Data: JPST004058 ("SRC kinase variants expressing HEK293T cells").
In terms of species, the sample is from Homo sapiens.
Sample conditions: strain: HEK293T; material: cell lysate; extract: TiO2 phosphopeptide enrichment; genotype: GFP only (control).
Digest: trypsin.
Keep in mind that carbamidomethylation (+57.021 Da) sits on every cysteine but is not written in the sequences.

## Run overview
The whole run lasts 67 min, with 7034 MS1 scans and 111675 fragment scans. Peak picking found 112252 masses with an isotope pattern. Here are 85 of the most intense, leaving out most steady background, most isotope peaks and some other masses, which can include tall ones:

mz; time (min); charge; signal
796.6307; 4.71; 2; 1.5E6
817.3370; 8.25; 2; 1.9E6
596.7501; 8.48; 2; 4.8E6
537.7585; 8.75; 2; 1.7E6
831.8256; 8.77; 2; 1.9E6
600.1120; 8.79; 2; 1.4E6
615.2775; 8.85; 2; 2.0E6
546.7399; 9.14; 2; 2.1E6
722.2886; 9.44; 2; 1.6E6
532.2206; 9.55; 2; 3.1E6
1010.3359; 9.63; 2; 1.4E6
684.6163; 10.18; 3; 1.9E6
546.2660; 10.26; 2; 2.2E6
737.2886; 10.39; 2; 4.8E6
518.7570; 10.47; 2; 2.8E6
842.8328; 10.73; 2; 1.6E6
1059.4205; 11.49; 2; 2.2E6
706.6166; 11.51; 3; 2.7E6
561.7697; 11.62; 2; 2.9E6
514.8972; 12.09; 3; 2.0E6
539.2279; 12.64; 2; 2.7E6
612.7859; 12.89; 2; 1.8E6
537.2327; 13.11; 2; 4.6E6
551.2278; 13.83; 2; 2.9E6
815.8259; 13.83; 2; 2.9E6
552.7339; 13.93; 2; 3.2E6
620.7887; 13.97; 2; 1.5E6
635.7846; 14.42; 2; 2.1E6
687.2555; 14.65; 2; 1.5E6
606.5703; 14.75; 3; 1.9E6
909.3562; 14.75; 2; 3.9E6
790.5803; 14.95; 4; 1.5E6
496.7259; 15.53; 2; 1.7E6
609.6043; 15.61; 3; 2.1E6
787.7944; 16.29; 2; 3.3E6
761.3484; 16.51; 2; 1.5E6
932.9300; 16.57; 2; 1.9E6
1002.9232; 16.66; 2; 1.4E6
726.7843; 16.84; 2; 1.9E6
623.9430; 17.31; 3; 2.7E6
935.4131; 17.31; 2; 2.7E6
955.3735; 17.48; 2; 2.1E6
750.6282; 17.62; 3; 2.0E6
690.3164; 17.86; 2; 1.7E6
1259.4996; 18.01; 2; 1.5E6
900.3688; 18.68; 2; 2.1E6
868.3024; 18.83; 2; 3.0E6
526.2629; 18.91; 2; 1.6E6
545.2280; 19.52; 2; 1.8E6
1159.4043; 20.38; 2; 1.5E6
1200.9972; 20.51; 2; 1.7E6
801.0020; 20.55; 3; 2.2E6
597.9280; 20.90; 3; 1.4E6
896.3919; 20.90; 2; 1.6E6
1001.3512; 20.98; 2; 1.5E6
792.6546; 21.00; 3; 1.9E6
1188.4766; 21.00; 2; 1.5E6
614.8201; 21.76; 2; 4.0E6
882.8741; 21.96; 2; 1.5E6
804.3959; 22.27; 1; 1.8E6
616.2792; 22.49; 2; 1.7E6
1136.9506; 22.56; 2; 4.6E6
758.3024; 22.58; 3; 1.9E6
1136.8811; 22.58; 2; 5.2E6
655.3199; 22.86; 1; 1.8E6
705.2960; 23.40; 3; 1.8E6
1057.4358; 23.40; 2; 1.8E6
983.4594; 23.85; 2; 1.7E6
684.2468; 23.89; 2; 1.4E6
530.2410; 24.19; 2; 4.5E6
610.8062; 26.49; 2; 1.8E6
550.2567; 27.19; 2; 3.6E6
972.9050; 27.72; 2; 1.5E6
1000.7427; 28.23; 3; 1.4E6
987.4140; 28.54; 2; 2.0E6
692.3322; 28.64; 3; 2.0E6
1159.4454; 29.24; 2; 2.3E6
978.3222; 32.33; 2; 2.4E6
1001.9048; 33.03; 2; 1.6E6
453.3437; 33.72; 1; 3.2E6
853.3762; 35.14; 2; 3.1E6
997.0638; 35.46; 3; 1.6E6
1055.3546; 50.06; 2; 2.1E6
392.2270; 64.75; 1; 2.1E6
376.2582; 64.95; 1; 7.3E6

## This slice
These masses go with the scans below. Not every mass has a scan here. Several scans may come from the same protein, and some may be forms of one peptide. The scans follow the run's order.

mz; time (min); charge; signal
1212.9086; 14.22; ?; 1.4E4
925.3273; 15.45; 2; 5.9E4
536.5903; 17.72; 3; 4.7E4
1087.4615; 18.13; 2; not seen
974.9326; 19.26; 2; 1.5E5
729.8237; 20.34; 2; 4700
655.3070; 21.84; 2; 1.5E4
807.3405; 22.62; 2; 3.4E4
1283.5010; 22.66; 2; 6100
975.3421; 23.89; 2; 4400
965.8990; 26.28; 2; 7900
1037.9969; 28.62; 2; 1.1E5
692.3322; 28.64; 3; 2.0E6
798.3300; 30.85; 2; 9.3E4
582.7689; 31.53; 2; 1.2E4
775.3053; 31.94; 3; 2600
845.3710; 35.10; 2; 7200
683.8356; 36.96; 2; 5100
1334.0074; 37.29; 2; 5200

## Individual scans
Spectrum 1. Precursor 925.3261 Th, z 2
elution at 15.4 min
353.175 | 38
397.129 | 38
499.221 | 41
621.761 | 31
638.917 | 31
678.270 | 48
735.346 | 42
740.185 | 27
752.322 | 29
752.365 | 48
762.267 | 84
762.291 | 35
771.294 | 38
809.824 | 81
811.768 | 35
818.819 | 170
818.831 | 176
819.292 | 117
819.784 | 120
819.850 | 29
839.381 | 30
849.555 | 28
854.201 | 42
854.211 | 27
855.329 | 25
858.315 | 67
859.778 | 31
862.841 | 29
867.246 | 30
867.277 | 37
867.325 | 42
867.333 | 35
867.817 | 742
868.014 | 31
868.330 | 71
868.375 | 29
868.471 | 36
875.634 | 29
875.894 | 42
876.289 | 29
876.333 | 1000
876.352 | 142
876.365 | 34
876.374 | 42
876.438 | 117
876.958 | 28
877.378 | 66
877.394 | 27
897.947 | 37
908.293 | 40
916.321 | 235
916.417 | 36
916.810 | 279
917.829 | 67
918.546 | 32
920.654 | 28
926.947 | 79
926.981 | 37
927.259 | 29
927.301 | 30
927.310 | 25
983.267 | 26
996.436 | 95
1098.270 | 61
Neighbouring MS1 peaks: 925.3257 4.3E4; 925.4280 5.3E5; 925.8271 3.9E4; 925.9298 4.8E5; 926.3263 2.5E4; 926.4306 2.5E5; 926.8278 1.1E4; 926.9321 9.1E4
Candidate peptides:
- DPDS[Phospho]DEDEDYERER: 50%
Fragment ions:
353.175 | 38 = ?
397.129 | 38 = b4-98
499.221 | 41 = ?
621.761 | 31 = ?
638.917 | 31 = ?
678.270 | 48 = y10^2
735.346 | 42 = y5-17
740.185 | 27 = ?
752.322 | 29 = ?
752.365 | 48 = y5
762.267 | 84 = ?
762.291 | 35 = ?
771.294 | 38 = ?
809.824 | 81 = ?
811.768 | 35 = ?
818.819 | 170 = y13-98^2
818.831 | 176 = ?
819.292 | 117 = y12^2
819.784 | 120 = ?
819.850 | 29 = ?
839.381 | 30 = ?
849.555 | 28 = ?
854.201 | 42 = ?
854.211 | 27 = b7
855.329 | 25 = ?
858.315 | 67 = ?
859.778 | 31 = ?
862.841 | 29 = ?
867.246 | 30 = ?
867.277 | 37 = ?
867.325 | 42 = ?
867.333 | 35 = ?
867.817 | 742 = y13^2
868.014 | 31 = ?
868.330 | 71 = ?
868.375 | 29 = ?
868.471 | 36 = ?
875.634 | 29 = ?
875.894 | 42 = ?
876.289 | 29 = ?
876.333 | 1000 = p-98^2
876.352 | 142 = ?
876.365 | 34 = ?
876.374 | 42 = ?
876.438 | 117 = ?
876.958 | 28 = ?
877.378 | 66 = ?
877.394 | 27 = ?
897.947 | 37 = ?
908.293 | 40 = ?
916.321 | 235 = p-18^2
916.417 | 36 = ?
916.810 | 279 = p-17^2
917.829 | 67 = ?
918.546 | 32 = ?
920.654 | 28 = ?
926.947 | 79 = ?
926.981 | 37 = ?
927.259 | 29 = ?
927.301 | 30 = ?
927.310 | 25 = ?
983.267 | 26 = b8
996.436 | 95 = y7
1098.270 | 61 = b9

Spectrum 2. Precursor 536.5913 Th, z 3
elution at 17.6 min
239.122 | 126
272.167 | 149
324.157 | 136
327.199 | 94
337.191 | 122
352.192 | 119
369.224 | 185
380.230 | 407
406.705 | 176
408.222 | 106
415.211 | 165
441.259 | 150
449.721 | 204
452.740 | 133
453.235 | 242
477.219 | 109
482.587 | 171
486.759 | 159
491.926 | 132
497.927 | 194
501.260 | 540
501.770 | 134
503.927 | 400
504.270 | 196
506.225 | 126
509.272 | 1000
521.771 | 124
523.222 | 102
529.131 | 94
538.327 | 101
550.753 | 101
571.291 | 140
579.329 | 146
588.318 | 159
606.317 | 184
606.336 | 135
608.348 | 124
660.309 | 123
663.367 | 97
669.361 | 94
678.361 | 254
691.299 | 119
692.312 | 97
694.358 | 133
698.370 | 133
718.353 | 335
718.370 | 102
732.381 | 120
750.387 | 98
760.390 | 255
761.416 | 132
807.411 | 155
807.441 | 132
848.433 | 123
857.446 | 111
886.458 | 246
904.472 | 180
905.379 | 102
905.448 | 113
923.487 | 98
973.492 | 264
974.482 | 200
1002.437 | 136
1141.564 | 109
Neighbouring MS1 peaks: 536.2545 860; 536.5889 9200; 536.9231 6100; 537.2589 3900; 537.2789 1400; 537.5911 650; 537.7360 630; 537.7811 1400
Candidate peptides:
- GPKPEPPGSGS[Phospho]PAPPR: 95%
Fragment ions:
239.122 | 126 = ?
272.167 | 149 = y2
324.157 | 136 = ?
327.199 | 94 = ?
337.191 | 122 = ?
352.192 | 119 = b7^2
369.224 | 185 = y3
380.230 | 407 = b4
406.705 | 176 = ?
408.222 | 106 = ?
415.211 | 165 = b9-18^2
441.259 | 150 = ?
449.721 | 204 = ?
452.740 | 133 = y10-98^2
453.235 | 242 = ?
477.219 | 109 = ?
482.587 | 171 = ?
486.759 | 159 = ?
491.926 | 132 = ?
497.927 | 194 = ?
501.260 | 540 = y11-98^2
501.770 | 134 = ?
503.927 | 400 = p-98^3
504.270 | 196 = ?
506.225 | 126 = ?
509.272 | 1000 = b5
521.771 | 124 = ?
523.222 | 102 = ?
529.131 | 94 = ?
538.327 | 101 = ?
550.753 | 101 = ?
571.291 | 140 = b13-98^2
579.329 | 146 = ?
588.318 | 159 = b6-18
606.317 | 184 = b6
606.336 | 135 = y6-98
608.348 | 124 = ?
660.309 | 123 = ?
663.367 | 97 = y7-98
669.361 | 94 = ?
678.361 | 254 = y14-98^2
691.299 | 119 = ?
692.312 | 97 = ?
694.358 | 133 = ?
698.370 | 133 = ?
718.353 | 335 = y14-18^2
718.370 | 102 = ?
732.381 | 120 = ?
750.387 | 98 = y8-98
760.390 | 255 = b8
761.416 | 132 = ?
807.411 | 155 = y9-98
807.441 | 132 = ?
848.433 | 123 = ?
857.446 | 111 = ?
886.458 | 246 = b10-18
904.472 | 180 = y10-98
905.379 | 102 = y9
905.448 | 113 = ?
923.487 | 98 = ?
973.492 | 264 = b11-98
974.482 | 200 = ?
1002.437 | 136 = y10
1141.564 | 109 = b13-98

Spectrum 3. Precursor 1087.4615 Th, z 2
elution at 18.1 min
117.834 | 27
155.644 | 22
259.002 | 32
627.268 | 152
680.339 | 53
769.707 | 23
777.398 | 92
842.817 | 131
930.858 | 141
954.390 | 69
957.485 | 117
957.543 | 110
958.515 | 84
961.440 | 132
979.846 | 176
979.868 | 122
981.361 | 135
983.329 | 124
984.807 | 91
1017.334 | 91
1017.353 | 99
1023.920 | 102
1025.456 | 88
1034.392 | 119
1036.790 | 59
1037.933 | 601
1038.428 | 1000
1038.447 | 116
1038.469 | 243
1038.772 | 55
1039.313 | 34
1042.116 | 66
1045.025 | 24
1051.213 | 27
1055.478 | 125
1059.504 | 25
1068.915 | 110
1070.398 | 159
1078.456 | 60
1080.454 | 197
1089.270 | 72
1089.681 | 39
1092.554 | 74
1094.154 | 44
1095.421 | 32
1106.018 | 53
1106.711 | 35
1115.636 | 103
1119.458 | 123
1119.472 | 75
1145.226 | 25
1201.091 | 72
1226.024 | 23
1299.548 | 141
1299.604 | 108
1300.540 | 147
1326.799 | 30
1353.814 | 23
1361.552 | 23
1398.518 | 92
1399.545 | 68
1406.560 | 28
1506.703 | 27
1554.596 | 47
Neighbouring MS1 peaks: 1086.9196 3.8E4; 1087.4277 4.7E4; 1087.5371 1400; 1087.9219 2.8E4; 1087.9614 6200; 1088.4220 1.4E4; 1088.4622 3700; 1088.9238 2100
Candidate peptides:
- SQESGGTESAANPT[Phospho]PS[Phospho]PIRK: 55%
Fragment ions:
117.834 | 27 = ?
155.644 | 22 = ?
259.002 | 32 = ?
627.268 | 152 = ?
680.339 | 53 = y5
769.707 | 23 = ?
777.398 | 92 = y6
842.817 | 131 = ?
930.858 | 141 = ?
954.390 | 69 = ?
957.485 | 117 = y8-98
957.543 | 110 = ?
958.515 | 84 = ?
961.440 | 132 = ?
979.846 | 176 = ?
979.868 | 122 = ?
981.361 | 135 = ?
983.329 | 124 = ?
984.807 | 91 = ?
1017.334 | 91 = ?
1017.353 | 99 = ?
1023.920 | 102 = ?
1025.456 | 88 = ?
1034.392 | 119 = ?
1036.790 | 59 = ?
1037.933 | 601 = ?
1038.428 | 1000 = ?
1038.447 | 116 = y8-17
1038.469 | 243 = p-98^2
1038.772 | 55 = ?
1039.313 | 34 = ?
1042.116 | 66 = ?
1045.025 | 24 = ?
1051.213 | 27 = ?
1055.478 | 125 = y8
1059.504 | 25 = ?
1068.915 | 110 = ?
1070.398 | 159 = ?
1078.456 | 60 = p-18^2
1080.454 | 197 = ?
1089.270 | 72 = ?
1089.681 | 39 = ?
1092.554 | 74 = ?
1094.154 | 44 = ?
1095.421 | 32 = ?
1106.018 | 53 = ?
1106.711 | 35 = ?
1115.636 | 103 = ?
1119.458 | 123 = b12
1119.472 | 75 = ?
1145.226 | 25 = ?
1201.091 | 72 = ?
1226.024 | 23 = ?
1299.548 | 141 = b14-98
1299.604 | 108 = ?
1300.540 | 147 = ?
1326.799 | 30 = ?
1353.814 | 23 = ?
1361.552 | 23 = ?
1398.518 | 92 = ?
1399.545 | 68 = ?
1406.560 | 28 = ?
1506.703 | 27 = ?
1554.596 | 47 = ?

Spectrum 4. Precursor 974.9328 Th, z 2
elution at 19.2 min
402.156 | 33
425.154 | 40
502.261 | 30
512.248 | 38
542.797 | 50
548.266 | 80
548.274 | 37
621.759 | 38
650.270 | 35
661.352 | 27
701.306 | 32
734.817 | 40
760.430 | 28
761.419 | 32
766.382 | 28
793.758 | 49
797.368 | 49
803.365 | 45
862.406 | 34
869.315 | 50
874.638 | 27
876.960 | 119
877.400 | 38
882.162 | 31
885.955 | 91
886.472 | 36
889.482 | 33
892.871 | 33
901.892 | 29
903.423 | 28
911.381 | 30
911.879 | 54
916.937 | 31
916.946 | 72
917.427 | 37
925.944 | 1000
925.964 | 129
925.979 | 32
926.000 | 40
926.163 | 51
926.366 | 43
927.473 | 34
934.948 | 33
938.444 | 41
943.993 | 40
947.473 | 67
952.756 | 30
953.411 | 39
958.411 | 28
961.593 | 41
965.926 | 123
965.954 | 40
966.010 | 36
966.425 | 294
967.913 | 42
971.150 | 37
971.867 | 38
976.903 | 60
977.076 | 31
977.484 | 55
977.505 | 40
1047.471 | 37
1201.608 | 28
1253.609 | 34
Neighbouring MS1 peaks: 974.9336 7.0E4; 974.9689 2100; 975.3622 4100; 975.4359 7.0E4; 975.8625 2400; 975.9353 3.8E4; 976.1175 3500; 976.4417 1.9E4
Candidate peptides:
- TRS[Phospho]RS[Phospho]PESQVIGENTK: 70%
- T[Phospho]RSRS[Phospho]PESQVIGENTK: 10%
The peaks do not settle the modification site.
Fragment ions for the leading candidate:
402.156 | 33 = ?
425.154 | 40 = b3
502.261 | 30 = ?
512.248 | 38 = ?
542.797 | 50 = ?
548.266 | 80 = y5
548.274 | 37 = ?
621.759 | 38 = ?
650.270 | 35 = b5-98
661.352 | 27 = y6
701.306 | 32 = b11^2
734.817 | 40 = ?
760.430 | 28 = y7
761.419 | 32 = ?
766.382 | 28 = ?
793.758 | 49 = ?
797.368 | 49 = y14-98^2
803.365 | 45 = ?
862.406 | 34 = ?
869.315 | 50 = ?
874.638 | 27 = ?
876.960 | 119 = ?
877.400 | 38 = ?
882.162 | 31 = ?
885.955 | 91 = ?
886.472 | 36 = ?
889.482 | 33 = ?
892.871 | 33 = b15-18^2
901.892 | 29 = b15^2
903.423 | 28 = ?
911.381 | 30 = ?
911.879 | 54 = ?
916.937 | 31 = ?
916.946 | 72 = ?
917.427 | 37 = ?
925.944 | 1000 = p-98^2
925.964 | 129 = ?
925.979 | 32 = ?
926.000 | 40 = ?
926.163 | 51 = ?
926.366 | 43 = ?
927.473 | 34 = ?
934.948 | 33 = ?
938.444 | 41 = ?
943.993 | 40 = ?
947.473 | 67 = ?
952.756 | 30 = ?
953.411 | 39 = ?
958.411 | 28 = ?
961.593 | 41 = ?
965.926 | 123 = p-18^2
965.954 | 40 = ?
966.010 | 36 = ?
966.425 | 294 = p-17^2
967.913 | 42 = ?
971.150 | 37 = ?
971.867 | 38 = ?
976.903 | 60 = ?
977.076 | 31 = ?
977.484 | 55 = ?
977.505 | 40 = ?
1047.471 | 37 = ?
1201.608 | 28 = y11
1253.609 | 34 = ?

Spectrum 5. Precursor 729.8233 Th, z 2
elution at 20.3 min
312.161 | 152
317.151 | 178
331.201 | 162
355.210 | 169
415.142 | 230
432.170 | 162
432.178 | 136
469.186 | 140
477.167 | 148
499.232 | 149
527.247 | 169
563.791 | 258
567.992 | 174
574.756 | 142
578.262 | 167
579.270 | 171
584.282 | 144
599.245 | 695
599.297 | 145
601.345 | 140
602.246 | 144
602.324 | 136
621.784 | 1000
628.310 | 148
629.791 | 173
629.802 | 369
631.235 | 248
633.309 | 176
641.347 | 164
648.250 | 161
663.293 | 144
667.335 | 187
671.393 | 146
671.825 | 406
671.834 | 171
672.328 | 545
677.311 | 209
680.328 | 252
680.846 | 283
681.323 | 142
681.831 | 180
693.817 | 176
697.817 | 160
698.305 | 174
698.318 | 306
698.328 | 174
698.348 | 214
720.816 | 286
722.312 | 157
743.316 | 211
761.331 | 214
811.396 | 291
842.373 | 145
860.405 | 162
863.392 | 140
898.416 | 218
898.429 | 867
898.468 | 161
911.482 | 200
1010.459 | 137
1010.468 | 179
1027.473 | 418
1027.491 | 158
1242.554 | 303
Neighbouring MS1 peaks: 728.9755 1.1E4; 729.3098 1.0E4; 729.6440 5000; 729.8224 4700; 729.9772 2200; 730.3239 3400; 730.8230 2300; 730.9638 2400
Candidate peptides:
- SESQESLVTS[Phospho]PSK: 85%
- SESQESLVT[Phospho]SPSK: 5%
- SESQESLVTSPS[Phospho]K: 5%
The peaks do not settle the modification site.
Fragment ions for the leading candidate:
312.161 | 152 = ?
317.151 | 178 = ?
331.201 | 162 = y3
355.210 | 169 = ?
415.142 | 230 = b4-17
432.170 | 162 = b4
432.178 | 136 = ?
469.186 | 140 = ?
477.167 | 148 = ?
499.232 | 149 = ?
527.247 | 169 = ?
563.791 | 258 = ?
567.992 | 174 = ?
574.756 | 142 = ?
578.262 | 167 = y10^2
579.270 | 171 = ?
584.282 | 144 = ?
599.245 | 695 = y5
599.297 | 145 = ?
601.345 | 140 = ?
602.246 | 144 = ?
602.324 | 136 = ?
621.784 | 1000 = y11^2
628.310 | 148 = ?
629.791 | 173 = ?
629.802 | 369 = ?
631.235 | 248 = ?
633.309 | 176 = ?
641.347 | 164 = ?
648.250 | 161 = b6
663.293 | 144 = ?
667.335 | 187 = ?
671.393 | 146 = ?
671.825 | 406 = ?
671.834 | 171 = ?
672.328 | 545 = ?
677.311 | 209 = y12-18^2
680.328 | 252 = ?
680.846 | 283 = ?
681.323 | 142 = ?
681.831 | 180 = ?
693.817 | 176 = ?
697.817 | 160 = ?
698.305 | 174 = ?
698.318 | 306 = y6
698.328 | 174 = ?
698.348 | 214 = ?
720.816 | 286 = p-18^2
722.312 | 157 = ?
743.316 | 211 = b7-18
761.331 | 214 = b7
811.396 | 291 = y7
842.373 | 145 = ?
860.405 | 162 = b8
863.392 | 140 = ?
898.416 | 218 = ?
898.429 | 867 = y8
898.468 | 161 = ?
911.482 | 200 = ?
1010.459 | 137 = y9-17
1010.468 | 179 = ?
1027.473 | 418 = y9
1027.491 | 158 = ?
1242.554 | 303 = y11

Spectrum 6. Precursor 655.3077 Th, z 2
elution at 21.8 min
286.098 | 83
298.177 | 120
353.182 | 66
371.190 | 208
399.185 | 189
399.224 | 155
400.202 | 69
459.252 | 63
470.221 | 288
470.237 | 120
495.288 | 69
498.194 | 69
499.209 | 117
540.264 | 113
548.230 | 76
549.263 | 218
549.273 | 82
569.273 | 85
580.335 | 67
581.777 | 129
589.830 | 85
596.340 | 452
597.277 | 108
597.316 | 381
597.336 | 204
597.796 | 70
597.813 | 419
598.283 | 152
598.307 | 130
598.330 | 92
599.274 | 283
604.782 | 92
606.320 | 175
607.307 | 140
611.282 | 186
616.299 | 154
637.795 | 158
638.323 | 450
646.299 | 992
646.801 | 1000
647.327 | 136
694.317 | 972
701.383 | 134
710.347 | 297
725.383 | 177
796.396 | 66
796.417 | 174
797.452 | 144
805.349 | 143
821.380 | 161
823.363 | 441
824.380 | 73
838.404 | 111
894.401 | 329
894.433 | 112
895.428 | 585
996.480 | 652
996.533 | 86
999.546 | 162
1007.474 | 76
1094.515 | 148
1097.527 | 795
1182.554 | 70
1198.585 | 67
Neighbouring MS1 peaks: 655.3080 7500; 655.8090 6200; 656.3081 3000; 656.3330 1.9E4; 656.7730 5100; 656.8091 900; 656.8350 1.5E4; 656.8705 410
Candidate peptides:
- QSSLAEPVS[Phospho]PSK: 60%
- QSSLAEPVSPS[Phospho]K: 35%
The peaks do not settle the modification site.
Fragment ions for the leading candidate:
286.098 | 83 = b3-17
298.177 | 120 = ?
353.182 | 66 = ?
371.190 | 208 = ?
399.185 | 189 = b4-17
399.224 | 155 = ?
400.202 | 69 = ?
459.252 | 63 = ?
470.221 | 288 = b5-17
470.237 | 120 = ?
495.288 | 69 = ?
498.194 | 69 = y4
499.209 | 117 = ?
540.264 | 113 = ?
548.230 | 76 = ?
549.263 | 218 = ?
549.273 | 82 = ?
569.273 | 85 = ?
580.335 | 67 = ?
581.777 | 129 = ?
589.830 | 85 = ?
596.340 | 452 = y6-98
597.277 | 108 = ?
597.316 | 381 = ?
597.336 | 204 = ?
597.796 | 70 = ?
597.813 | 419 = ?
598.283 | 152 = b6-18
598.307 | 130 = ?
598.330 | 92 = ?
599.274 | 283 = b6-17
604.782 | 92 = ?
606.320 | 175 = p-98^2
607.307 | 140 = ?
611.282 | 186 = ?
616.299 | 154 = b6
637.795 | 158 = ?
638.323 | 450 = ?
646.299 | 992 = p-18^2
646.801 | 1000 = p-17^2
647.327 | 136 = ?
694.317 | 972 = y6
701.383 | 134 = ?
710.347 | 297 = ?
725.383 | 177 = y7-98
796.396 | 66 = ?
796.417 | 174 = y8-98
797.452 | 144 = ?
805.349 | 143 = y7-18
821.380 | 161 = ?
823.363 | 441 = y7
824.380 | 73 = ?
838.404 | 111 = ?
894.401 | 329 = y8
894.433 | 112 = ?
895.428 | 585 = ?
996.480 | 652 = ?
996.533 | 86 = y10-98
999.546 | 162 = ?
1007.474 | 76 = y9
1094.515 | 148 = y10
1097.527 | 795 = ?
1182.554 | 70 = ?
1198.585 | 67 = ?

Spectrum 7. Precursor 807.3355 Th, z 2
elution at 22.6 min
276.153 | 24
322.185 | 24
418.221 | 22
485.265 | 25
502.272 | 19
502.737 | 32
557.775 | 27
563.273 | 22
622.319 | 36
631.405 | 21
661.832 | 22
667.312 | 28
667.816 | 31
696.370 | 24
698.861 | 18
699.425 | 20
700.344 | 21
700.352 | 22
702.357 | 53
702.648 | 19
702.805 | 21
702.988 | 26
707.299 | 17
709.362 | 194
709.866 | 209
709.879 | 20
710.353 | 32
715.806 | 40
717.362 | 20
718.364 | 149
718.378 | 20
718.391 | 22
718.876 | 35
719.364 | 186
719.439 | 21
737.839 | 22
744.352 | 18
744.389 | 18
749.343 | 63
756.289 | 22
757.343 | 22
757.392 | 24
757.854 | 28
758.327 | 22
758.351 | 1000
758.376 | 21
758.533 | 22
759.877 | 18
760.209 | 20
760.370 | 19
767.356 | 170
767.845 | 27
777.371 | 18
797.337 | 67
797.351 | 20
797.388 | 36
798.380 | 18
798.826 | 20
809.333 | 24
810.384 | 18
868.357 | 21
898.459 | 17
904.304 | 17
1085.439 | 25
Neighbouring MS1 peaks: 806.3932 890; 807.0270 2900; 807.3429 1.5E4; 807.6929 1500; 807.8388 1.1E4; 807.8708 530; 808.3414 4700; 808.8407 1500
Candidate peptides:
- IYRS[Phospho]QS[Phospho]PHYFR: 75%
- IY[Phospho]RSQS[Phospho]PHYFR: 10%
The peaks do not settle the modification site.
Fragment ions for the leading candidate:
276.153 | 24 = ?
322.185 | 24 = y2
418.221 | 22 = ?
485.265 | 25 = ?
502.272 | 19 = b4-98
502.737 | 32 = ?
557.775 | 27 = ?
563.273 | 22 = ?
622.319 | 36 = y4
631.405 | 21 = ?
661.832 | 22 = ?
667.312 | 28 = ?
667.816 | 31 = ?
696.370 | 24 = ?
698.861 | 18 = ?
699.425 | 20 = ?
700.344 | 21 = ?
700.352 | 22 = ?
702.357 | 53 = ?
702.648 | 19 = ?
702.805 | 21 = ?
702.988 | 26 = ?
707.299 | 17 = ?
709.362 | 194 = ?
709.866 | 209 = ?
709.879 | 20 = ?
710.353 | 32 = ?
715.806 | 40 = ?
717.362 | 20 = ?
718.364 | 149 = ?
718.378 | 20 = ?
718.391 | 22 = ?
718.876 | 35 = ?
719.364 | 186 = y5
719.439 | 21 = ?
737.839 | 22 = ?
744.352 | 18 = ?
744.389 | 18 = ?
749.343 | 63 = ?
756.289 | 22 = ?
757.343 | 22 = ?
757.392 | 24 = ?
757.854 | 28 = ?
758.327 | 22 = ?
758.351 | 1000 = p-98^2
758.376 | 21 = ?
758.533 | 22 = ?
759.877 | 18 = ?
760.209 | 20 = ?
760.370 | 19 = ?
767.356 | 170 = ?
767.845 | 27 = ?
777.371 | 18 = ?
797.337 | 67 = b6-98
797.351 | 20 = ?
797.388 | 36 = ?
798.380 | 18 = ?
798.826 | 20 = p-17^2
809.333 | 24 = ?
810.384 | 18 = ?
868.357 | 21 = y6-18
898.459 | 17 = ?
904.304 | 17 = ?
1085.439 | 25 = ?

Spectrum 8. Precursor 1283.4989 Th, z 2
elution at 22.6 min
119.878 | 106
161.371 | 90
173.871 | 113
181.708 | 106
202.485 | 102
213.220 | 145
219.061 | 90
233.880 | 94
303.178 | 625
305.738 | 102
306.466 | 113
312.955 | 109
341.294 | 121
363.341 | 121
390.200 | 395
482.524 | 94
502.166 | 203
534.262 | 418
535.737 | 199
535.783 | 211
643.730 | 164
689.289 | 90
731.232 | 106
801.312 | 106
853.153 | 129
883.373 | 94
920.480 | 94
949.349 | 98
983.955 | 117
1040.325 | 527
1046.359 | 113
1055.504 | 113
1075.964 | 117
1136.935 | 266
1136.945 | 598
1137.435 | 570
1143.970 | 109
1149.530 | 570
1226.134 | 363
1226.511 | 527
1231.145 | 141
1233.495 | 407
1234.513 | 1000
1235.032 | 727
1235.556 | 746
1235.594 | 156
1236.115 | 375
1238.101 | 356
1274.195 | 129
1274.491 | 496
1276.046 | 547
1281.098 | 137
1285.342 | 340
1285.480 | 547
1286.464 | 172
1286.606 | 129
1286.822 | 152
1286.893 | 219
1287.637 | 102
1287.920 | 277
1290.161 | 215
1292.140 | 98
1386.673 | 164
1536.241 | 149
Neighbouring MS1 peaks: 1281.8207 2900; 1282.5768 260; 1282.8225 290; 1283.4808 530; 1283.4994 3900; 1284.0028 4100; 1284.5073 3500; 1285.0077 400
Candidate peptides:
- GTMDDISQEEGSSQGEDS[Phospho]VSGSQR: 25%
- GTMDDISQEEGSS[Phospho]QGEDSVSGSQR: 10%
- GTMDDIS[Phospho]QEEGSSQGEDSVSGSQR: 5%
- GT[Phospho]MDDISQEEGSSQGEDSVSGSQR: 5%
The peaks do not settle the modification site.
Fragment ions for the leading candidate:
119.878 | 106 = ?
161.371 | 90 = ?
173.871 | 113 = ?
181.708 | 106 = ?
202.485 | 102 = ?
213.220 | 145 = ?
219.061 | 90 = ?
233.880 | 94 = ?
303.178 | 625 = y2
305.738 | 102 = ?
306.466 | 113 = ?
312.955 | 109 = ?
341.294 | 121 = ?
363.341 | 121 = ?
390.200 | 395 = ?
482.524 | 94 = ?
502.166 | 203 = b5-18
534.262 | 418 = y5
535.737 | 199 = ?
535.783 | 211 = ?
643.730 | 164 = ?
689.289 | 90 = ?
731.232 | 106 = ?
801.312 | 106 = ?
853.153 | 129 = ?
883.373 | 94 = ?
920.480 | 94 = ?
949.349 | 98 = ?
983.955 | 117 = ?
1040.325 | 527 = ?
1046.359 | 113 = ?
1055.504 | 113 = ?
1075.964 | 117 = ?
1136.935 | 266 = ?
1136.945 | 598 = ?
1137.435 | 570 = ?
1143.970 | 109 = ?
1149.530 | 570 = ?
1226.134 | 363 = ?
1226.511 | 527 = ?
1231.145 | 141 = ?
1233.495 | 407 = ?
1234.513 | 1000 = p-98^2
1235.032 | 727 = ?
1235.556 | 746 = ?
1235.594 | 156 = ?
1236.115 | 375 = ?
1238.101 | 356 = ?
1274.195 | 129 = ?
1274.491 | 496 = p-18^2
1276.046 | 547 = ?
1281.098 | 137 = ?
1285.342 | 340 = ?
1285.480 | 547 = ?
1286.464 | 172 = ?
1286.606 | 129 = ?
1286.822 | 152 = ?
1286.893 | 219 = ?
1287.637 | 102 = ?
1287.920 | 277 = ?
1290.161 | 215 = ?
1292.140 | 98 = ?
1386.673 | 164 = ?
1536.241 | 149 = ?

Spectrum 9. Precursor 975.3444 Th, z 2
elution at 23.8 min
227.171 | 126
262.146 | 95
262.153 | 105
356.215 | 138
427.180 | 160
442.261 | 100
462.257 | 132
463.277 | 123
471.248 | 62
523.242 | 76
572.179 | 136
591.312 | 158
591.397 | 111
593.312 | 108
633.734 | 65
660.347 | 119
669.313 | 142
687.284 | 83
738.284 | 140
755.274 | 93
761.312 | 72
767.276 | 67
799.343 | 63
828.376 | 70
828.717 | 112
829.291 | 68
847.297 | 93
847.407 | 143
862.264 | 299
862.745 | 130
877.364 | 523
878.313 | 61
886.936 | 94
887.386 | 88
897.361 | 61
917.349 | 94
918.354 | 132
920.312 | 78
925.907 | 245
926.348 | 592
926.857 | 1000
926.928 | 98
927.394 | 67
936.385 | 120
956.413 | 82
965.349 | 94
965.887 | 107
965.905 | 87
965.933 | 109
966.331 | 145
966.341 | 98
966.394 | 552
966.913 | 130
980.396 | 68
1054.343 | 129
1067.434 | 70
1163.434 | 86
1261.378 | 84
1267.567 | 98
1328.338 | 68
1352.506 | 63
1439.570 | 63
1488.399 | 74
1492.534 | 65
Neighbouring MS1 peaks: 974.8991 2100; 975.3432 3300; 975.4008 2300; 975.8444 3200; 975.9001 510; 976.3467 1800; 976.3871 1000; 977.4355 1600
Candidate peptides:
- LLEDS[Phospho]EES[Phospho]S[Phospho]EETVSR: 95%
Fragment ions:
227.171 | 126 = ?
262.146 | 95 = ?
262.153 | 105 = y2
356.215 | 138 = b3
427.180 | 160 = ?
442.261 | 100 = ?
462.257 | 132 = ?
463.277 | 123 = ?
471.248 | 62 = b4
523.242 | 76 = ?
572.179 | 136 = ?
591.312 | 158 = y5
591.397 | 111 = ?
593.312 | 108 = ?
633.734 | 65 = ?
660.347 | 119 = ?
669.313 | 142 = b6-98
687.284 | 83 = ?
738.284 | 140 = ?
755.274 | 93 = ?
761.312 | 72 = ?
767.276 | 67 = b6
799.343 | 63 = ?
828.376 | 70 = ?
828.717 | 112 = ?
829.291 | 68 = ?
847.297 | 93 = ?
847.407 | 143 = ?
862.264 | 299 = y13^2
862.745 | 130 = ?
877.364 | 523 = ?
878.313 | 61 = b7-18
886.936 | 94 = ?
887.386 | 88 = ?
897.361 | 61 = ?
917.349 | 94 = ?
918.354 | 132 = ?
920.312 | 78 = ?
925.907 | 245 = ?
926.348 | 592 = p-98^2
926.857 | 1000 = p-98^2 isotope
926.928 | 98 = ?
927.394 | 67 = ?
936.385 | 120 = ?
956.413 | 82 = ?
965.349 | 94 = b8-98
965.887 | 107 = ?
965.905 | 87 = ?
965.933 | 109 = ?
966.331 | 145 = p-18^2
966.341 | 98 = ?
966.394 | 552 = ?
966.913 | 130 = ?
980.396 | 68 = ?
1054.343 | 129 = y8
1067.434 | 70 = ?
1163.434 | 86 = ?
1261.378 | 84 = b10-98
1267.567 | 98 = ?
1328.338 | 68 = ?
1352.506 | 63 = ?
1439.570 | 63 = ?
1488.399 | 74 = b11
1492.534 | 65 = ?

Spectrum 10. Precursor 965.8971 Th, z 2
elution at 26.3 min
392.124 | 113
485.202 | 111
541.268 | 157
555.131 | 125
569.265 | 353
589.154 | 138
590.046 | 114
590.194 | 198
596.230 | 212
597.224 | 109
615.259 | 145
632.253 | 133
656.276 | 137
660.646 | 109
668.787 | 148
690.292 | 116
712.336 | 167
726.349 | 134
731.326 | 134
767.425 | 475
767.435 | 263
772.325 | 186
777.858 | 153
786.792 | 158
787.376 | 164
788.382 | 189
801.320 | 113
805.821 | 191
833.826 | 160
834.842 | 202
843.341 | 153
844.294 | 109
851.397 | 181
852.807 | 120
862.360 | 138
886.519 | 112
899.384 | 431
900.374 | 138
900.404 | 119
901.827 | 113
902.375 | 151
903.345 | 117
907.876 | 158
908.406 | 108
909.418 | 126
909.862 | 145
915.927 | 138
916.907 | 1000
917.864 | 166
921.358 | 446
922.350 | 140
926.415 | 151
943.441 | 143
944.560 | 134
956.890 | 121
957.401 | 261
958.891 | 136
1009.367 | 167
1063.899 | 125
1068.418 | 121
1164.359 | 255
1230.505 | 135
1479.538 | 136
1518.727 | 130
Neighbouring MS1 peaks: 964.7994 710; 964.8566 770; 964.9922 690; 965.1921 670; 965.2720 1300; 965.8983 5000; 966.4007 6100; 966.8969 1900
Candidate peptides:
- LLKPGEEPS[Phospho]EYTDEED: 40%
- LLKPGEEPSEY[Phospho]TDEED: 10%
The peaks do not settle the modification site.
Fragment ions for the leading candidate:
392.124 | 113 = y3
485.202 | 111 = ?
541.268 | 157 = ?
555.131 | 125 = ?
569.265 | 353 = ?
589.154 | 138 = ?
590.046 | 114 = ?
590.194 | 198 = y5-18
596.230 | 212 = ?
597.224 | 109 = ?
615.259 | 145 = ?
632.253 | 133 = ?
656.276 | 137 = ?
660.646 | 109 = ?
668.787 | 148 = ?
690.292 | 116 = ?
712.336 | 167 = ?
726.349 | 134 = ?
731.326 | 134 = ?
767.425 | 475 = b7
767.435 | 263 = ?
772.325 | 186 = ?
777.858 | 153 = ?
786.792 | 158 = ?
787.376 | 164 = ?
788.382 | 189 = ?
801.320 | 113 = ?
805.821 | 191 = ?
833.826 | 160 = ?
834.842 | 202 = b14^2
843.341 | 153 = ?
844.294 | 109 = y14-17^2
851.397 | 181 = ?
852.807 | 120 = y14^2
862.360 | 138 = ?
886.519 | 112 = ?
899.384 | 431 = b15^2
900.374 | 138 = ?
900.404 | 119 = ?
901.827 | 113 = ?
902.375 | 151 = ?
903.345 | 117 = ?
907.876 | 158 = ?
908.406 | 108 = ?
909.418 | 126 = ?
909.862 | 145 = ?
915.927 | 138 = ?
916.907 | 1000 = p-98^2
917.864 | 166 = ?
921.358 | 446 = ?
922.350 | 140 = ?
926.415 | 151 = ?
943.441 | 143 = ?
944.560 | 134 = ?
956.890 | 121 = p-18^2
957.401 | 261 = p-17^2
958.891 | 136 = ?
1009.367 | 167 = ?
1063.899 | 125 = ?
1068.418 | 121 = ?
1164.359 | 255 = y9
1230.505 | 135 = ?
1479.538 | 136 = ?
1518.727 | 130 = ?

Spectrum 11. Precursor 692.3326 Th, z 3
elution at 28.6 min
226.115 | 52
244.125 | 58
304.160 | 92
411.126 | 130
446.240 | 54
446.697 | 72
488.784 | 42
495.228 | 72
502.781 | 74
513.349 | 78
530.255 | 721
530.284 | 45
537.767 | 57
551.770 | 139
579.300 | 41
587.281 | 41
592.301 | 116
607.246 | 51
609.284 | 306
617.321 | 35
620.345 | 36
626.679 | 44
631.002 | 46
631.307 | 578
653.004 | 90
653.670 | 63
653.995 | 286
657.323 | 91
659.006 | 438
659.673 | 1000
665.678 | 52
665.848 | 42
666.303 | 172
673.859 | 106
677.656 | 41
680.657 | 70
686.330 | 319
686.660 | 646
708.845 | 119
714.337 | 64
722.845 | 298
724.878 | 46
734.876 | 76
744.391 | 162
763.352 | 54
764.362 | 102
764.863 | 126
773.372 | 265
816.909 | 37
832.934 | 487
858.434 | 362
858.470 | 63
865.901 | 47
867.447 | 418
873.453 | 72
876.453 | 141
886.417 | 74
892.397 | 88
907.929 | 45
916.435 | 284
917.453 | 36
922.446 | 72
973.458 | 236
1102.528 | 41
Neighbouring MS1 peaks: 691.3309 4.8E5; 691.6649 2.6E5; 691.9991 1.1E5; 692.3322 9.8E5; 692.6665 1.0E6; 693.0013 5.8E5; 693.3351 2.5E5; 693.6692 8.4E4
Candidate peptides:
- DKS[Phospho]PVREPIDNLTPEER: 99%
Fragment ions:
226.115 | 52 = b2-18
244.125 | 58 = b2
304.160 | 92 = y2
411.126 | 130 = b3
446.240 | 54 = b8-98^2
446.697 | 72 = b7^2
488.784 | 42 = ?
495.228 | 72 = b8^2
502.781 | 74 = b9-98^2
513.349 | 78 = ?
530.255 | 721 = y4
530.284 | 45 = ?
537.767 | 57 = ?
551.770 | 139 = b9^2
579.300 | 41 = ?
587.281 | 41 = ?
592.301 | 116 = y10^2
607.246 | 51 = b5
609.284 | 306 = b10^2
617.321 | 35 = b11-98^2
620.345 | 36 = ?
626.679 | 44 = ?
631.002 | 46 = ?
631.307 | 578 = y5
653.004 | 90 = ?
653.670 | 63 = ?
653.995 | 286 = ?
657.323 | 91 = ?
659.006 | 438 = ?
659.673 | 1000 = p-98^3
665.678 | 52 = ?
665.848 | 42 = ?
666.303 | 172 = b11^2
673.859 | 106 = b12-98^2
677.656 | 41 = ?
680.657 | 70 = ?
686.330 | 319 = p-18^3
686.660 | 646 = p-17^3
708.845 | 119 = ?
714.337 | 64 = b12-17^2
722.845 | 298 = b12^2
724.878 | 46 = ?
734.876 | 76 = y12^2
744.391 | 162 = y6
763.352 | 54 = b6
764.362 | 102 = b13-18^2
764.863 | 126 = b13-17^2
773.372 | 265 = b13^2
816.909 | 37 = ?
832.934 | 487 = y14^2
858.434 | 362 = y7
858.470 | 63 = ?
865.901 | 47 = ?
867.447 | 418 = y15-98^2
873.453 | 72 = ?
876.453 | 141 = ?
886.417 | 74 = b15^2
892.397 | 88 = b7
907.929 | 45 = y15-17^2
916.435 | 284 = y15^2
917.453 | 36 = ?
922.446 | 72 = ?
973.458 | 236 = y8
1102.528 | 41 = b9

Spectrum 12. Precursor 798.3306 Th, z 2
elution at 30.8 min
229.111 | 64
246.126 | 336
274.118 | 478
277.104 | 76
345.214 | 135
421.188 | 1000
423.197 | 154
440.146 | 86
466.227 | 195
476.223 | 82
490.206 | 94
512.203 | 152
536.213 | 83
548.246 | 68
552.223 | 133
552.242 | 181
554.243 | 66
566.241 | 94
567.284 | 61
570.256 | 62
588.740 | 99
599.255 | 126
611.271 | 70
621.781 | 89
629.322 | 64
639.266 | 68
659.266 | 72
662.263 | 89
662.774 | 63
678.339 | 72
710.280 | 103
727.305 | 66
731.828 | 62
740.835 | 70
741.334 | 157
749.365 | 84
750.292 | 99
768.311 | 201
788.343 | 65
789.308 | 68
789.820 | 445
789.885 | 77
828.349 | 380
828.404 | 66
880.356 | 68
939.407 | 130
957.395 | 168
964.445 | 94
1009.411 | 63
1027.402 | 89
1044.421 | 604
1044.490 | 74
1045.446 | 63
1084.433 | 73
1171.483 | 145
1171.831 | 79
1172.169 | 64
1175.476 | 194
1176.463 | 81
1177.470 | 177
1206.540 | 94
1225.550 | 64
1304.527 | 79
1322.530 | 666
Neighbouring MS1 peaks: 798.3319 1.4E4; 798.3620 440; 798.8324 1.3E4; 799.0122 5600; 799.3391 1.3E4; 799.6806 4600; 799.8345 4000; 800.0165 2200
Candidate peptides:
- CIFMSETQSS[Phospho]PTK: 95%
Fragment ions:
229.111 | 64 = ?
246.126 | 336 = a2
274.118 | 478 = b2
277.104 | 76 = ?
345.214 | 135 = y3
421.188 | 1000 = b3
423.197 | 154 = ?
440.146 | 86 = ?
466.227 | 195 = ?
476.223 | 82 = ?
490.206 | 94 = ?
512.203 | 152 = y4
536.213 | 83 = ?
548.246 | 68 = ?
552.223 | 133 = b4
552.242 | 181 = ?
554.243 | 66 = ?
566.241 | 94 = ?
567.284 | 61 = ?
570.256 | 62 = ?
588.740 | 99 = ?
599.255 | 126 = y5
611.271 | 70 = a5
621.781 | 89 = ?
629.322 | 64 = y6-98
639.266 | 68 = b5
659.266 | 72 = ?
662.263 | 89 = ?
662.774 | 63 = ?
678.339 | 72 = ?
710.280 | 103 = y6-17
727.305 | 66 = y6
731.828 | 62 = ?
740.835 | 70 = ?
741.334 | 157 = ?
749.365 | 84 = ?
750.292 | 99 = b6-18
768.311 | 201 = b6
788.343 | 65 = ?
789.308 | 68 = p-18^2
789.820 | 445 = p-17^2
789.885 | 77 = ?
828.349 | 380 = y7
828.404 | 66 = ?
880.356 | 68 = ?
939.407 | 130 = ?
957.395 | 168 = y8
964.445 | 94 = ?
1009.411 | 63 = ?
1027.402 | 89 = y9-17
1044.421 | 604 = y9
1044.490 | 74 = ?
1045.446 | 63 = ?
1084.433 | 73 = b9
1171.483 | 145 = ?
1171.831 | 79 = ?
1172.169 | 64 = ?
1175.476 | 194 = y10
1176.463 | 81 = ?
1177.470 | 177 = ?
1206.540 | 94 = ?
1225.550 | 64 = ?
1304.527 | 79 = y11-18
1322.530 | 666 = y11

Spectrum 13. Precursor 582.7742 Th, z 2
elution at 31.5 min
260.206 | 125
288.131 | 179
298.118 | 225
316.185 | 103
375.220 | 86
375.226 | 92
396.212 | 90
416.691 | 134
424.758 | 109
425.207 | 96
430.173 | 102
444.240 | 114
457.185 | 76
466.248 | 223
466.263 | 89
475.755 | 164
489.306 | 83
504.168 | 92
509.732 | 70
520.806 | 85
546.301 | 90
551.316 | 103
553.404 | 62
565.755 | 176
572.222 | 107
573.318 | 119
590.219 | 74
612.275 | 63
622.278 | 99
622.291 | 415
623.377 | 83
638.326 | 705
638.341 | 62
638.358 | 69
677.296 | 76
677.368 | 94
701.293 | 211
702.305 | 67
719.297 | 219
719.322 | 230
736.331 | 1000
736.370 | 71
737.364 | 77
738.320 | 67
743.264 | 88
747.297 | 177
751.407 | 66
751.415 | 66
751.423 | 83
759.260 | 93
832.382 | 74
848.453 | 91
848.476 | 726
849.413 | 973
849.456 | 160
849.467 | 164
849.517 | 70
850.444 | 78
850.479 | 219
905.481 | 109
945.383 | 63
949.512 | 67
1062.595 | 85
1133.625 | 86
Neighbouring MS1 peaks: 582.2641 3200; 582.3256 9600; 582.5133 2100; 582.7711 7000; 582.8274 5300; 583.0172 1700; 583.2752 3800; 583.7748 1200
Candidate peptides:
- EWLNSCDLK: 99%
Fragment ions:
260.206 | 125 = ?
288.131 | 179 = a2
298.118 | 225 = b2-18
316.185 | 103 = ?
375.220 | 86 = ?
375.226 | 92 = y3
396.212 | 90 = ?
416.691 | 134 = y7-17^2
424.758 | 109 = ?
425.207 | 96 = y7^2
430.173 | 102 = ?
444.240 | 114 = ?
457.185 | 76 = ?
466.248 | 223 = ?
466.263 | 89 = ?
475.755 | 164 = ?
489.306 | 83 = ?
504.168 | 92 = ?
509.732 | 70 = y8-17^2
520.806 | 85 = ?
546.301 | 90 = ?
551.316 | 103 = ?
553.404 | 62 = ?
565.755 | 176 = ?
572.222 | 107 = ?
573.318 | 119 = ?
590.219 | 74 = ?
612.275 | 63 = b5-18
622.278 | 99 = ?
622.291 | 415 = y5
623.377 | 83 = ?
638.326 | 705 = ?
638.341 | 62 = ?
638.358 | 69 = ?
677.296 | 76 = ?
677.368 | 94 = ?
701.293 | 211 = ?
702.305 | 67 = ?
719.297 | 219 = y6-17
719.322 | 230 = ?
736.331 | 1000 = y6
736.370 | 71 = ?
737.364 | 77 = ?
738.320 | 67 = ?
743.264 | 88 = ?
747.297 | 177 = ?
751.407 | 66 = ?
751.415 | 66 = ?
751.423 | 83 = ?
759.260 | 93 = ?
832.382 | 74 = y7-17
848.453 | 91 = ?
848.476 | 726 = ?
849.413 | 973 = y7
849.456 | 160 = ?
849.467 | 164 = ?
849.517 | 70 = ?
850.444 | 78 = ?
850.479 | 219 = ?
905.481 | 109 = ?
945.383 | 63 = ?
949.512 | 67 = ?
1062.595 | 85 = ?
1133.625 | 86 = ?
Further peaks fit a co-eluting peptide: TLTPISAAYAR, charge 2, m/z 582.32; its peaks: b3 316.185, y6 638.326, y7 751.415, y9 949.512, y10 1062.595

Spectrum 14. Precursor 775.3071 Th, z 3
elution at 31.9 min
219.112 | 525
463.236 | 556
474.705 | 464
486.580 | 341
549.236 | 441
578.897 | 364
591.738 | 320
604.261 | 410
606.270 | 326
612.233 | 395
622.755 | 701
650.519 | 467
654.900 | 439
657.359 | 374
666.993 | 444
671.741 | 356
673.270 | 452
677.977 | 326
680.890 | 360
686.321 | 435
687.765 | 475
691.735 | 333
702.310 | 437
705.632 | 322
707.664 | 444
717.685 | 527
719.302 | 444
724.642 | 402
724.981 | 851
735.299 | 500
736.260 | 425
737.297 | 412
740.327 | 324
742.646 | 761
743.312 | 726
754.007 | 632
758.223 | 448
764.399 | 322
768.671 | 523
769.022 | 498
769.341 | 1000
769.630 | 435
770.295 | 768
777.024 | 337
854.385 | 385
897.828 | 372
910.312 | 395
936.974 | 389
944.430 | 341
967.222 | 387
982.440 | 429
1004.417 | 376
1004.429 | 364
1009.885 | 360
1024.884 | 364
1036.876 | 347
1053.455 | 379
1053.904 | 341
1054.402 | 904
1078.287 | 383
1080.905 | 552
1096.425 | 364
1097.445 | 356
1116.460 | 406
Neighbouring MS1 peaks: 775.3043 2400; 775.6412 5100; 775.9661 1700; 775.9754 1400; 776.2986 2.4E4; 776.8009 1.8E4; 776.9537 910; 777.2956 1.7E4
Candidate peptides:
- AFSVEHTS[Phospho]CNEEENFANMK: 30%
- AFSVEHT[Phospho]SCNEEENFANMK: 15%
The peaks do not settle the modification site.
Fragment ions for the leading candidate:
219.112 | 525 = b2
463.236 | 556 = y4
474.705 | 464 = ?
486.580 | 341 = ?
549.236 | 441 = ?
578.897 | 364 = ?
591.738 | 320 = ?
604.261 | 410 = y10-18^2
606.270 | 326 = ?
612.233 | 395 = ?
622.755 | 701 = b11-98^2
650.519 | 467 = ?
654.900 | 439 = ?
657.359 | 374 = ?
666.993 | 444 = ?
671.741 | 356 = b11^2
673.270 | 452 = ?
677.977 | 326 = ?
680.890 | 360 = ?
686.321 | 435 = ?
687.765 | 475 = ?
691.735 | 333 = ?
702.310 | 437 = ?
705.632 | 322 = ?
707.664 | 444 = ?
717.685 | 527 = ?
719.302 | 444 = ?
724.642 | 402 = ?
724.981 | 851 = ?
735.299 | 500 = ?
736.260 | 425 = b12^2
737.297 | 412 = ?
740.327 | 324 = ?
742.646 | 761 = p-98^3
743.312 | 726 = ?
754.007 | 632 = ?
758.223 | 448 = ?
764.399 | 322 = ?
768.671 | 523 = ?
769.022 | 498 = ?
769.341 | 1000 = ?
769.630 | 435 = p-17^3
770.295 | 768 = ?
777.024 | 337 = ?
854.385 | 385 = ?
897.828 | 372 = ?
910.312 | 395 = ?
936.974 | 389 = ?
944.430 | 341 = ?
967.222 | 387 = ?
982.440 | 429 = y8
1004.417 | 376 = y17-98^2
1004.429 | 364 = ?
1009.885 | 360 = y16^2
1024.884 | 364 = ?
1036.876 | 347 = ?
1053.455 | 379 = ?
1053.904 | 341 = ?
1054.402 | 904 = ?
1078.287 | 383 = ?
1080.905 | 552 = b18-17^2
1096.425 | 364 = ?
1097.445 | 356 = ?
1116.460 | 406 = ?

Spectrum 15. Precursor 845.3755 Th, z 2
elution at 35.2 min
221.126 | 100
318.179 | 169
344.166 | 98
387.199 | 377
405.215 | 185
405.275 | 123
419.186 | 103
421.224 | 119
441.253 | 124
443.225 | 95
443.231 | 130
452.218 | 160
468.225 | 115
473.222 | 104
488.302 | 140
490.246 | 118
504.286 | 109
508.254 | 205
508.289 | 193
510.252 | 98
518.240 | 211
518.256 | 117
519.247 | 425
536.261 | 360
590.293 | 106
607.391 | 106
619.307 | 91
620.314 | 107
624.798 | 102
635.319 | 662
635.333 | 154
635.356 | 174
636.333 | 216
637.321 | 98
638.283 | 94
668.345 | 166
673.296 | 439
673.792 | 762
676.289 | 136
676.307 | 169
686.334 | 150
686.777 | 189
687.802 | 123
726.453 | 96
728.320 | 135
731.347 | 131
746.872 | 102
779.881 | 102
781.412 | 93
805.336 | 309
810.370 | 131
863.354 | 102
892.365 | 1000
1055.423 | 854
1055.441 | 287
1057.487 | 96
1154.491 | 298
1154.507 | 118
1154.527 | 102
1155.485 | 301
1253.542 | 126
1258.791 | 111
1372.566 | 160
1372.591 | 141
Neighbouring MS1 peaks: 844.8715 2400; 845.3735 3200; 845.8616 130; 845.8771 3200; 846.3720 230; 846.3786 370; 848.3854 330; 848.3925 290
Candidate peptides:
- AFVSMVYSEEGAEDR: 99%
Fragment ions:
221.126 | 100 = ?
318.179 | 169 = b3
344.166 | 98 = ?
387.199 | 377 = b4-18
405.215 | 185 = b4
405.275 | 123 = ?
419.186 | 103 = y3
421.224 | 119 = ?
441.253 | 124 = ?
443.225 | 95 = ?
443.231 | 130 = ?
452.218 | 160 = ?
468.225 | 115 = ?
473.222 | 104 = ?
488.302 | 140 = ?
490.246 | 118 = ?
504.286 | 109 = ?
508.254 | 205 = a5
508.289 | 193 = ?
510.252 | 98 = ?
518.240 | 211 = b5-18
518.256 | 117 = ?
519.247 | 425 = ?
536.261 | 360 = b5
590.293 | 106 = ?
607.391 | 106 = ?
619.307 | 91 = ?
620.314 | 107 = ?
624.798 | 102 = ?
635.319 | 662 = b6
635.333 | 154 = ?
635.356 | 174 = ?
636.333 | 216 = ?
637.321 | 98 = ?
638.283 | 94 = ?
668.345 | 166 = ?
673.296 | 439 = ?
673.792 | 762 = ?
676.289 | 136 = y6
676.307 | 169 = ?
686.334 | 150 = ?
686.777 | 189 = y12^2
687.802 | 123 = ?
726.453 | 96 = ?
728.320 | 135 = ?
731.347 | 131 = ?
746.872 | 102 = ?
779.881 | 102 = ?
781.412 | 93 = ?
805.336 | 309 = y7
810.370 | 131 = ?
863.354 | 102 = ?
892.365 | 1000 = y8
1055.423 | 854 = y9
1055.441 | 287 = ?
1057.487 | 96 = ?
1154.491 | 298 = y10
1154.507 | 118 = ?
1154.527 | 102 = ?
1155.485 | 301 = y10 isotope
1253.542 | 126 = b12-18
1258.791 | 111 = ?
1372.566 | 160 = y12
1372.591 | 141 = ?

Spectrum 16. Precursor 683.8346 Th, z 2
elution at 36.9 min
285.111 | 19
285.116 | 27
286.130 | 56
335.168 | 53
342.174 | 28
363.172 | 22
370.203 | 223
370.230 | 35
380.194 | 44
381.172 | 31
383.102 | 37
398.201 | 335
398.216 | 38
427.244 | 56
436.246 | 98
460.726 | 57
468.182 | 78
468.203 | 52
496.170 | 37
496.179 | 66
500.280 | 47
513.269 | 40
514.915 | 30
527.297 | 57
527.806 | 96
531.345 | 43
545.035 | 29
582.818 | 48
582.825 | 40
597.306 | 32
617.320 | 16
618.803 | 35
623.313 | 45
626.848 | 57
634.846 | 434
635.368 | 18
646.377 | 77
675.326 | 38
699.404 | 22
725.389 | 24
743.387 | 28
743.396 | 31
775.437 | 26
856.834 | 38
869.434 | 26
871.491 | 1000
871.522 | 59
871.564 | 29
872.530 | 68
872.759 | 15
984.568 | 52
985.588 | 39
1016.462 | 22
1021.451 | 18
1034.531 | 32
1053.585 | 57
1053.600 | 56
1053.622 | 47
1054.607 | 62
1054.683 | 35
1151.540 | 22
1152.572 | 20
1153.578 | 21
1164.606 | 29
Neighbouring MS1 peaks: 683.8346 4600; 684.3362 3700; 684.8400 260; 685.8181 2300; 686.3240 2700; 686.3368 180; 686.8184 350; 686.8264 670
Candidate peptides:
- SQS[Phospho]LPGADSLLAK: 45%
- S[Phospho]QSLPGADSLLAK: 10%
The peaks do not settle the modification site.
Fragment ions for the leading candidate:
285.111 | 19 = ?
285.116 | 27 = b3-98
286.130 | 56 = ?
335.168 | 53 = ?
342.174 | 28 = ?
363.172 | 22 = ?
370.203 | 223 = ?
370.230 | 35 = ?
380.194 | 44 = ?
381.172 | 31 = ?
383.102 | 37 = b3
398.201 | 335 = b4-98
398.216 | 38 = ?
427.244 | 56 = y9-18^2
436.246 | 98 = y9^2
460.726 | 57 = ?
468.182 | 78 = a4
468.203 | 52 = ?
496.170 | 37 = ?
496.179 | 66 = b4
500.280 | 47 = ?
513.269 | 40 = ?
514.915 | 30 = ?
527.297 | 57 = y11-98^2
527.806 | 96 = ?
531.345 | 43 = y5
545.035 | 29 = ?
582.818 | 48 = ?
582.825 | 40 = ?
597.306 | 32 = ?
617.320 | 16 = ?
618.803 | 35 = ?
623.313 | 45 = b7-98
626.848 | 57 = ?
634.846 | 434 = p-98^2
635.368 | 18 = ?
646.377 | 77 = y6
675.326 | 38 = p-17^2
699.404 | 22 = y7-18
725.389 | 24 = ?
743.387 | 28 = ?
743.396 | 31 = ?
775.437 | 26 = ?
856.834 | 38 = ?
869.434 | 26 = ?
871.491 | 1000 = y9
871.522 | 59 = ?
871.564 | 29 = ?
872.530 | 68 = ?
872.759 | 15 = ?
984.568 | 52 = y10
985.588 | 39 = ?
1016.462 | 22 = ?
1021.451 | 18 = ?
1034.531 | 32 = ?
1053.585 | 57 = ?
1053.600 | 56 = y11-98
1053.622 | 47 = ?
1054.607 | 62 = y11-98 isotope
1054.683 | 35 = ?
1151.540 | 22 = ?
1152.572 | 20 = ?
1153.578 | 21 = ?
1164.606 | 29 = ?

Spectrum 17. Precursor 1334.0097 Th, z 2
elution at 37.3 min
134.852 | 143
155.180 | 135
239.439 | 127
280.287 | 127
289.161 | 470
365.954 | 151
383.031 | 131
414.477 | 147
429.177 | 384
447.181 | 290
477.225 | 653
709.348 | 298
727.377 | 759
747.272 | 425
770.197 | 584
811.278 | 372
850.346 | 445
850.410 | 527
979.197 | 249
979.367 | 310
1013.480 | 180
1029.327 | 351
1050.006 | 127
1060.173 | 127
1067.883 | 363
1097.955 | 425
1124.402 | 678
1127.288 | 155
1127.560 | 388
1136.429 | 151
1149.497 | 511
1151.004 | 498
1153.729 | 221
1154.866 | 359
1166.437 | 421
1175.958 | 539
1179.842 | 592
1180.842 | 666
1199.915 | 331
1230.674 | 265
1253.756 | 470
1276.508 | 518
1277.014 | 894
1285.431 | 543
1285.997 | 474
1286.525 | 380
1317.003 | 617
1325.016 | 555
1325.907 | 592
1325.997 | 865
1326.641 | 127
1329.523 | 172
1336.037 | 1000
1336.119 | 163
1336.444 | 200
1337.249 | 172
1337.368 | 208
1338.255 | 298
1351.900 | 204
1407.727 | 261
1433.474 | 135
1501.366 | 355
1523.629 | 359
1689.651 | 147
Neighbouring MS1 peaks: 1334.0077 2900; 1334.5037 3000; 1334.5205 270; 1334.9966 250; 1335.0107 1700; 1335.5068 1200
Candidate peptides:
- STSGNDDSTS[Phospho]LDLEWEDEEGMNR: 30%
- STSGNDDS[Phospho]TSLDLEWEDEEGMNR: 15%
- S[Phospho]TSGNDDSTSLDLEWEDEEGMNR: 10%
- STSGNDDST[Phospho]SLDLEWEDEEGMNR: 5%
The peaks do not settle the modification site.
Fragment ions for the leading candidate:
134.852 | 143 = ?
155.180 | 135 = ?
239.439 | 127 = ?
280.287 | 127 = ?
289.161 | 470 = y2
365.954 | 151 = ?
383.031 | 131 = ?
414.477 | 147 = ?
429.177 | 384 = b5-18
447.181 | 290 = b5
477.225 | 653 = y4
709.348 | 298 = ?
727.377 | 759 = ?
747.272 | 425 = ?
770.197 | 584 = ?
811.278 | 372 = ?
850.346 | 445 = y7
850.410 | 527 = ?
979.197 | 249 = ?
979.367 | 310 = y8
1013.480 | 180 = ?
1029.327 | 351 = ?
1050.006 | 127 = ?
1060.173 | 127 = ?
1067.883 | 363 = ?
1097.955 | 425 = ?
1124.402 | 678 = ?
1127.288 | 155 = ?
1127.560 | 388 = ?
1136.429 | 151 = ?
1149.497 | 511 = ?
1151.004 | 498 = ?
1153.729 | 221 = ?
1154.866 | 359 = ?
1166.437 | 421 = ?
1175.958 | 539 = ?
1179.842 | 592 = ?
1180.842 | 666 = ?
1199.915 | 331 = ?
1230.674 | 265 = ?
1253.756 | 470 = ?
1276.508 | 518 = y10-18
1277.014 | 894 = ?
1285.431 | 543 = ?
1285.997 | 474 = ?
1286.525 | 380 = ?
1317.003 | 617 = ?
1325.016 | 555 = p-18^2
1325.907 | 592 = ?
1325.997 | 865 = ?
1326.641 | 127 = ?
1329.523 | 172 = ?
1336.037 | 1000 = ?
1336.119 | 163 = ?
1336.444 | 200 = ?
1337.249 | 172 = ?
1337.368 | 208 = ?
1338.255 | 298 = ?
1351.900 | 204 = ?
1407.727 | 261 = ?
1433.474 | 135 = ?
1501.366 | 355 = ?
1523.629 | 359 = ?
1689.651 | 147 = ?

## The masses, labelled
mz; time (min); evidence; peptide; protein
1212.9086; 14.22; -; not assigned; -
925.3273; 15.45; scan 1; DPDS[Phospho]DEDEDYERER (uncertain); RBM17, if the peptide is right
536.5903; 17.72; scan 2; GPKPEPPGSGS[Phospho]PAPPR; GPATCH8
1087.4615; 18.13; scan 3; SQESGGTESAANPT[Phospho]PS[Phospho]PIRK (uncertain); GPRIN3, if the peptide is right
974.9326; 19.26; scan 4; TRS[Phospho]RS[Phospho]PESQVIGENTK (site uncertain); ZRANB2
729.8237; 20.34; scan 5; SESQESLVTS[Phospho]PSK (site uncertain); ASXL2
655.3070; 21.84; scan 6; QSSLAEPVS[Phospho]PSK (site uncertain); AKAP10
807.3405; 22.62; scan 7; IYRS[Phospho]QS[Phospho]PHYFR (site uncertain); GPATCH8
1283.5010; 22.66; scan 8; GTMDDISQEEGSSQGEDS[Phospho]VSGSQR (only a guess); SMC1A, if the peptide is right
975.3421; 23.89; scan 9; LLEDS[Phospho]EES[Phospho]S[Phospho]EETVSR; DHX16
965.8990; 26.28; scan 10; LLKPGEEPS[Phospho]EYTDEED (only a guess); PGRMC2, if the peptide is right
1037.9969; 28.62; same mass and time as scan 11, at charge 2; DKS[Phospho]PVREPIDNLTPEER; RBM39
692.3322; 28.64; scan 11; DKS[Phospho]PVREPIDNLTPEER; RBM39
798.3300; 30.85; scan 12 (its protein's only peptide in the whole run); CIFMSETQSS[Phospho]PTK; PIAS2 (rests on one peptide)
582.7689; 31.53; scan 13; EWLNSCDLK; SUPT16H
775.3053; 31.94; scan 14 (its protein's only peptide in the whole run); AFSVEHTS[Phospho]CNEEENFANMK (only a guess); AGGF1, if the peptide is right (rests on one peptide)
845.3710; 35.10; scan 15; AFVSMVYSEEGAEDR; SMC1A
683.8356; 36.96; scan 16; SQS[Phospho]LPGADSLLAK (only a guess); TRRAP, if the peptide is right
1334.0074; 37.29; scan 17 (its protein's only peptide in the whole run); STSGNDDSTS[Phospho]LDLEWEDEEGMNR (only a guess); AP1AR, if the peptide is right (rests on one peptide)

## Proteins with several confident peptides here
- Scans 2 and 7: 2 peptides of G patch domain-containing protein 8 (GPATCH8, Q9UKJ3). These scans cover residues 730-745 and 1030-1040 of its 1502 residues.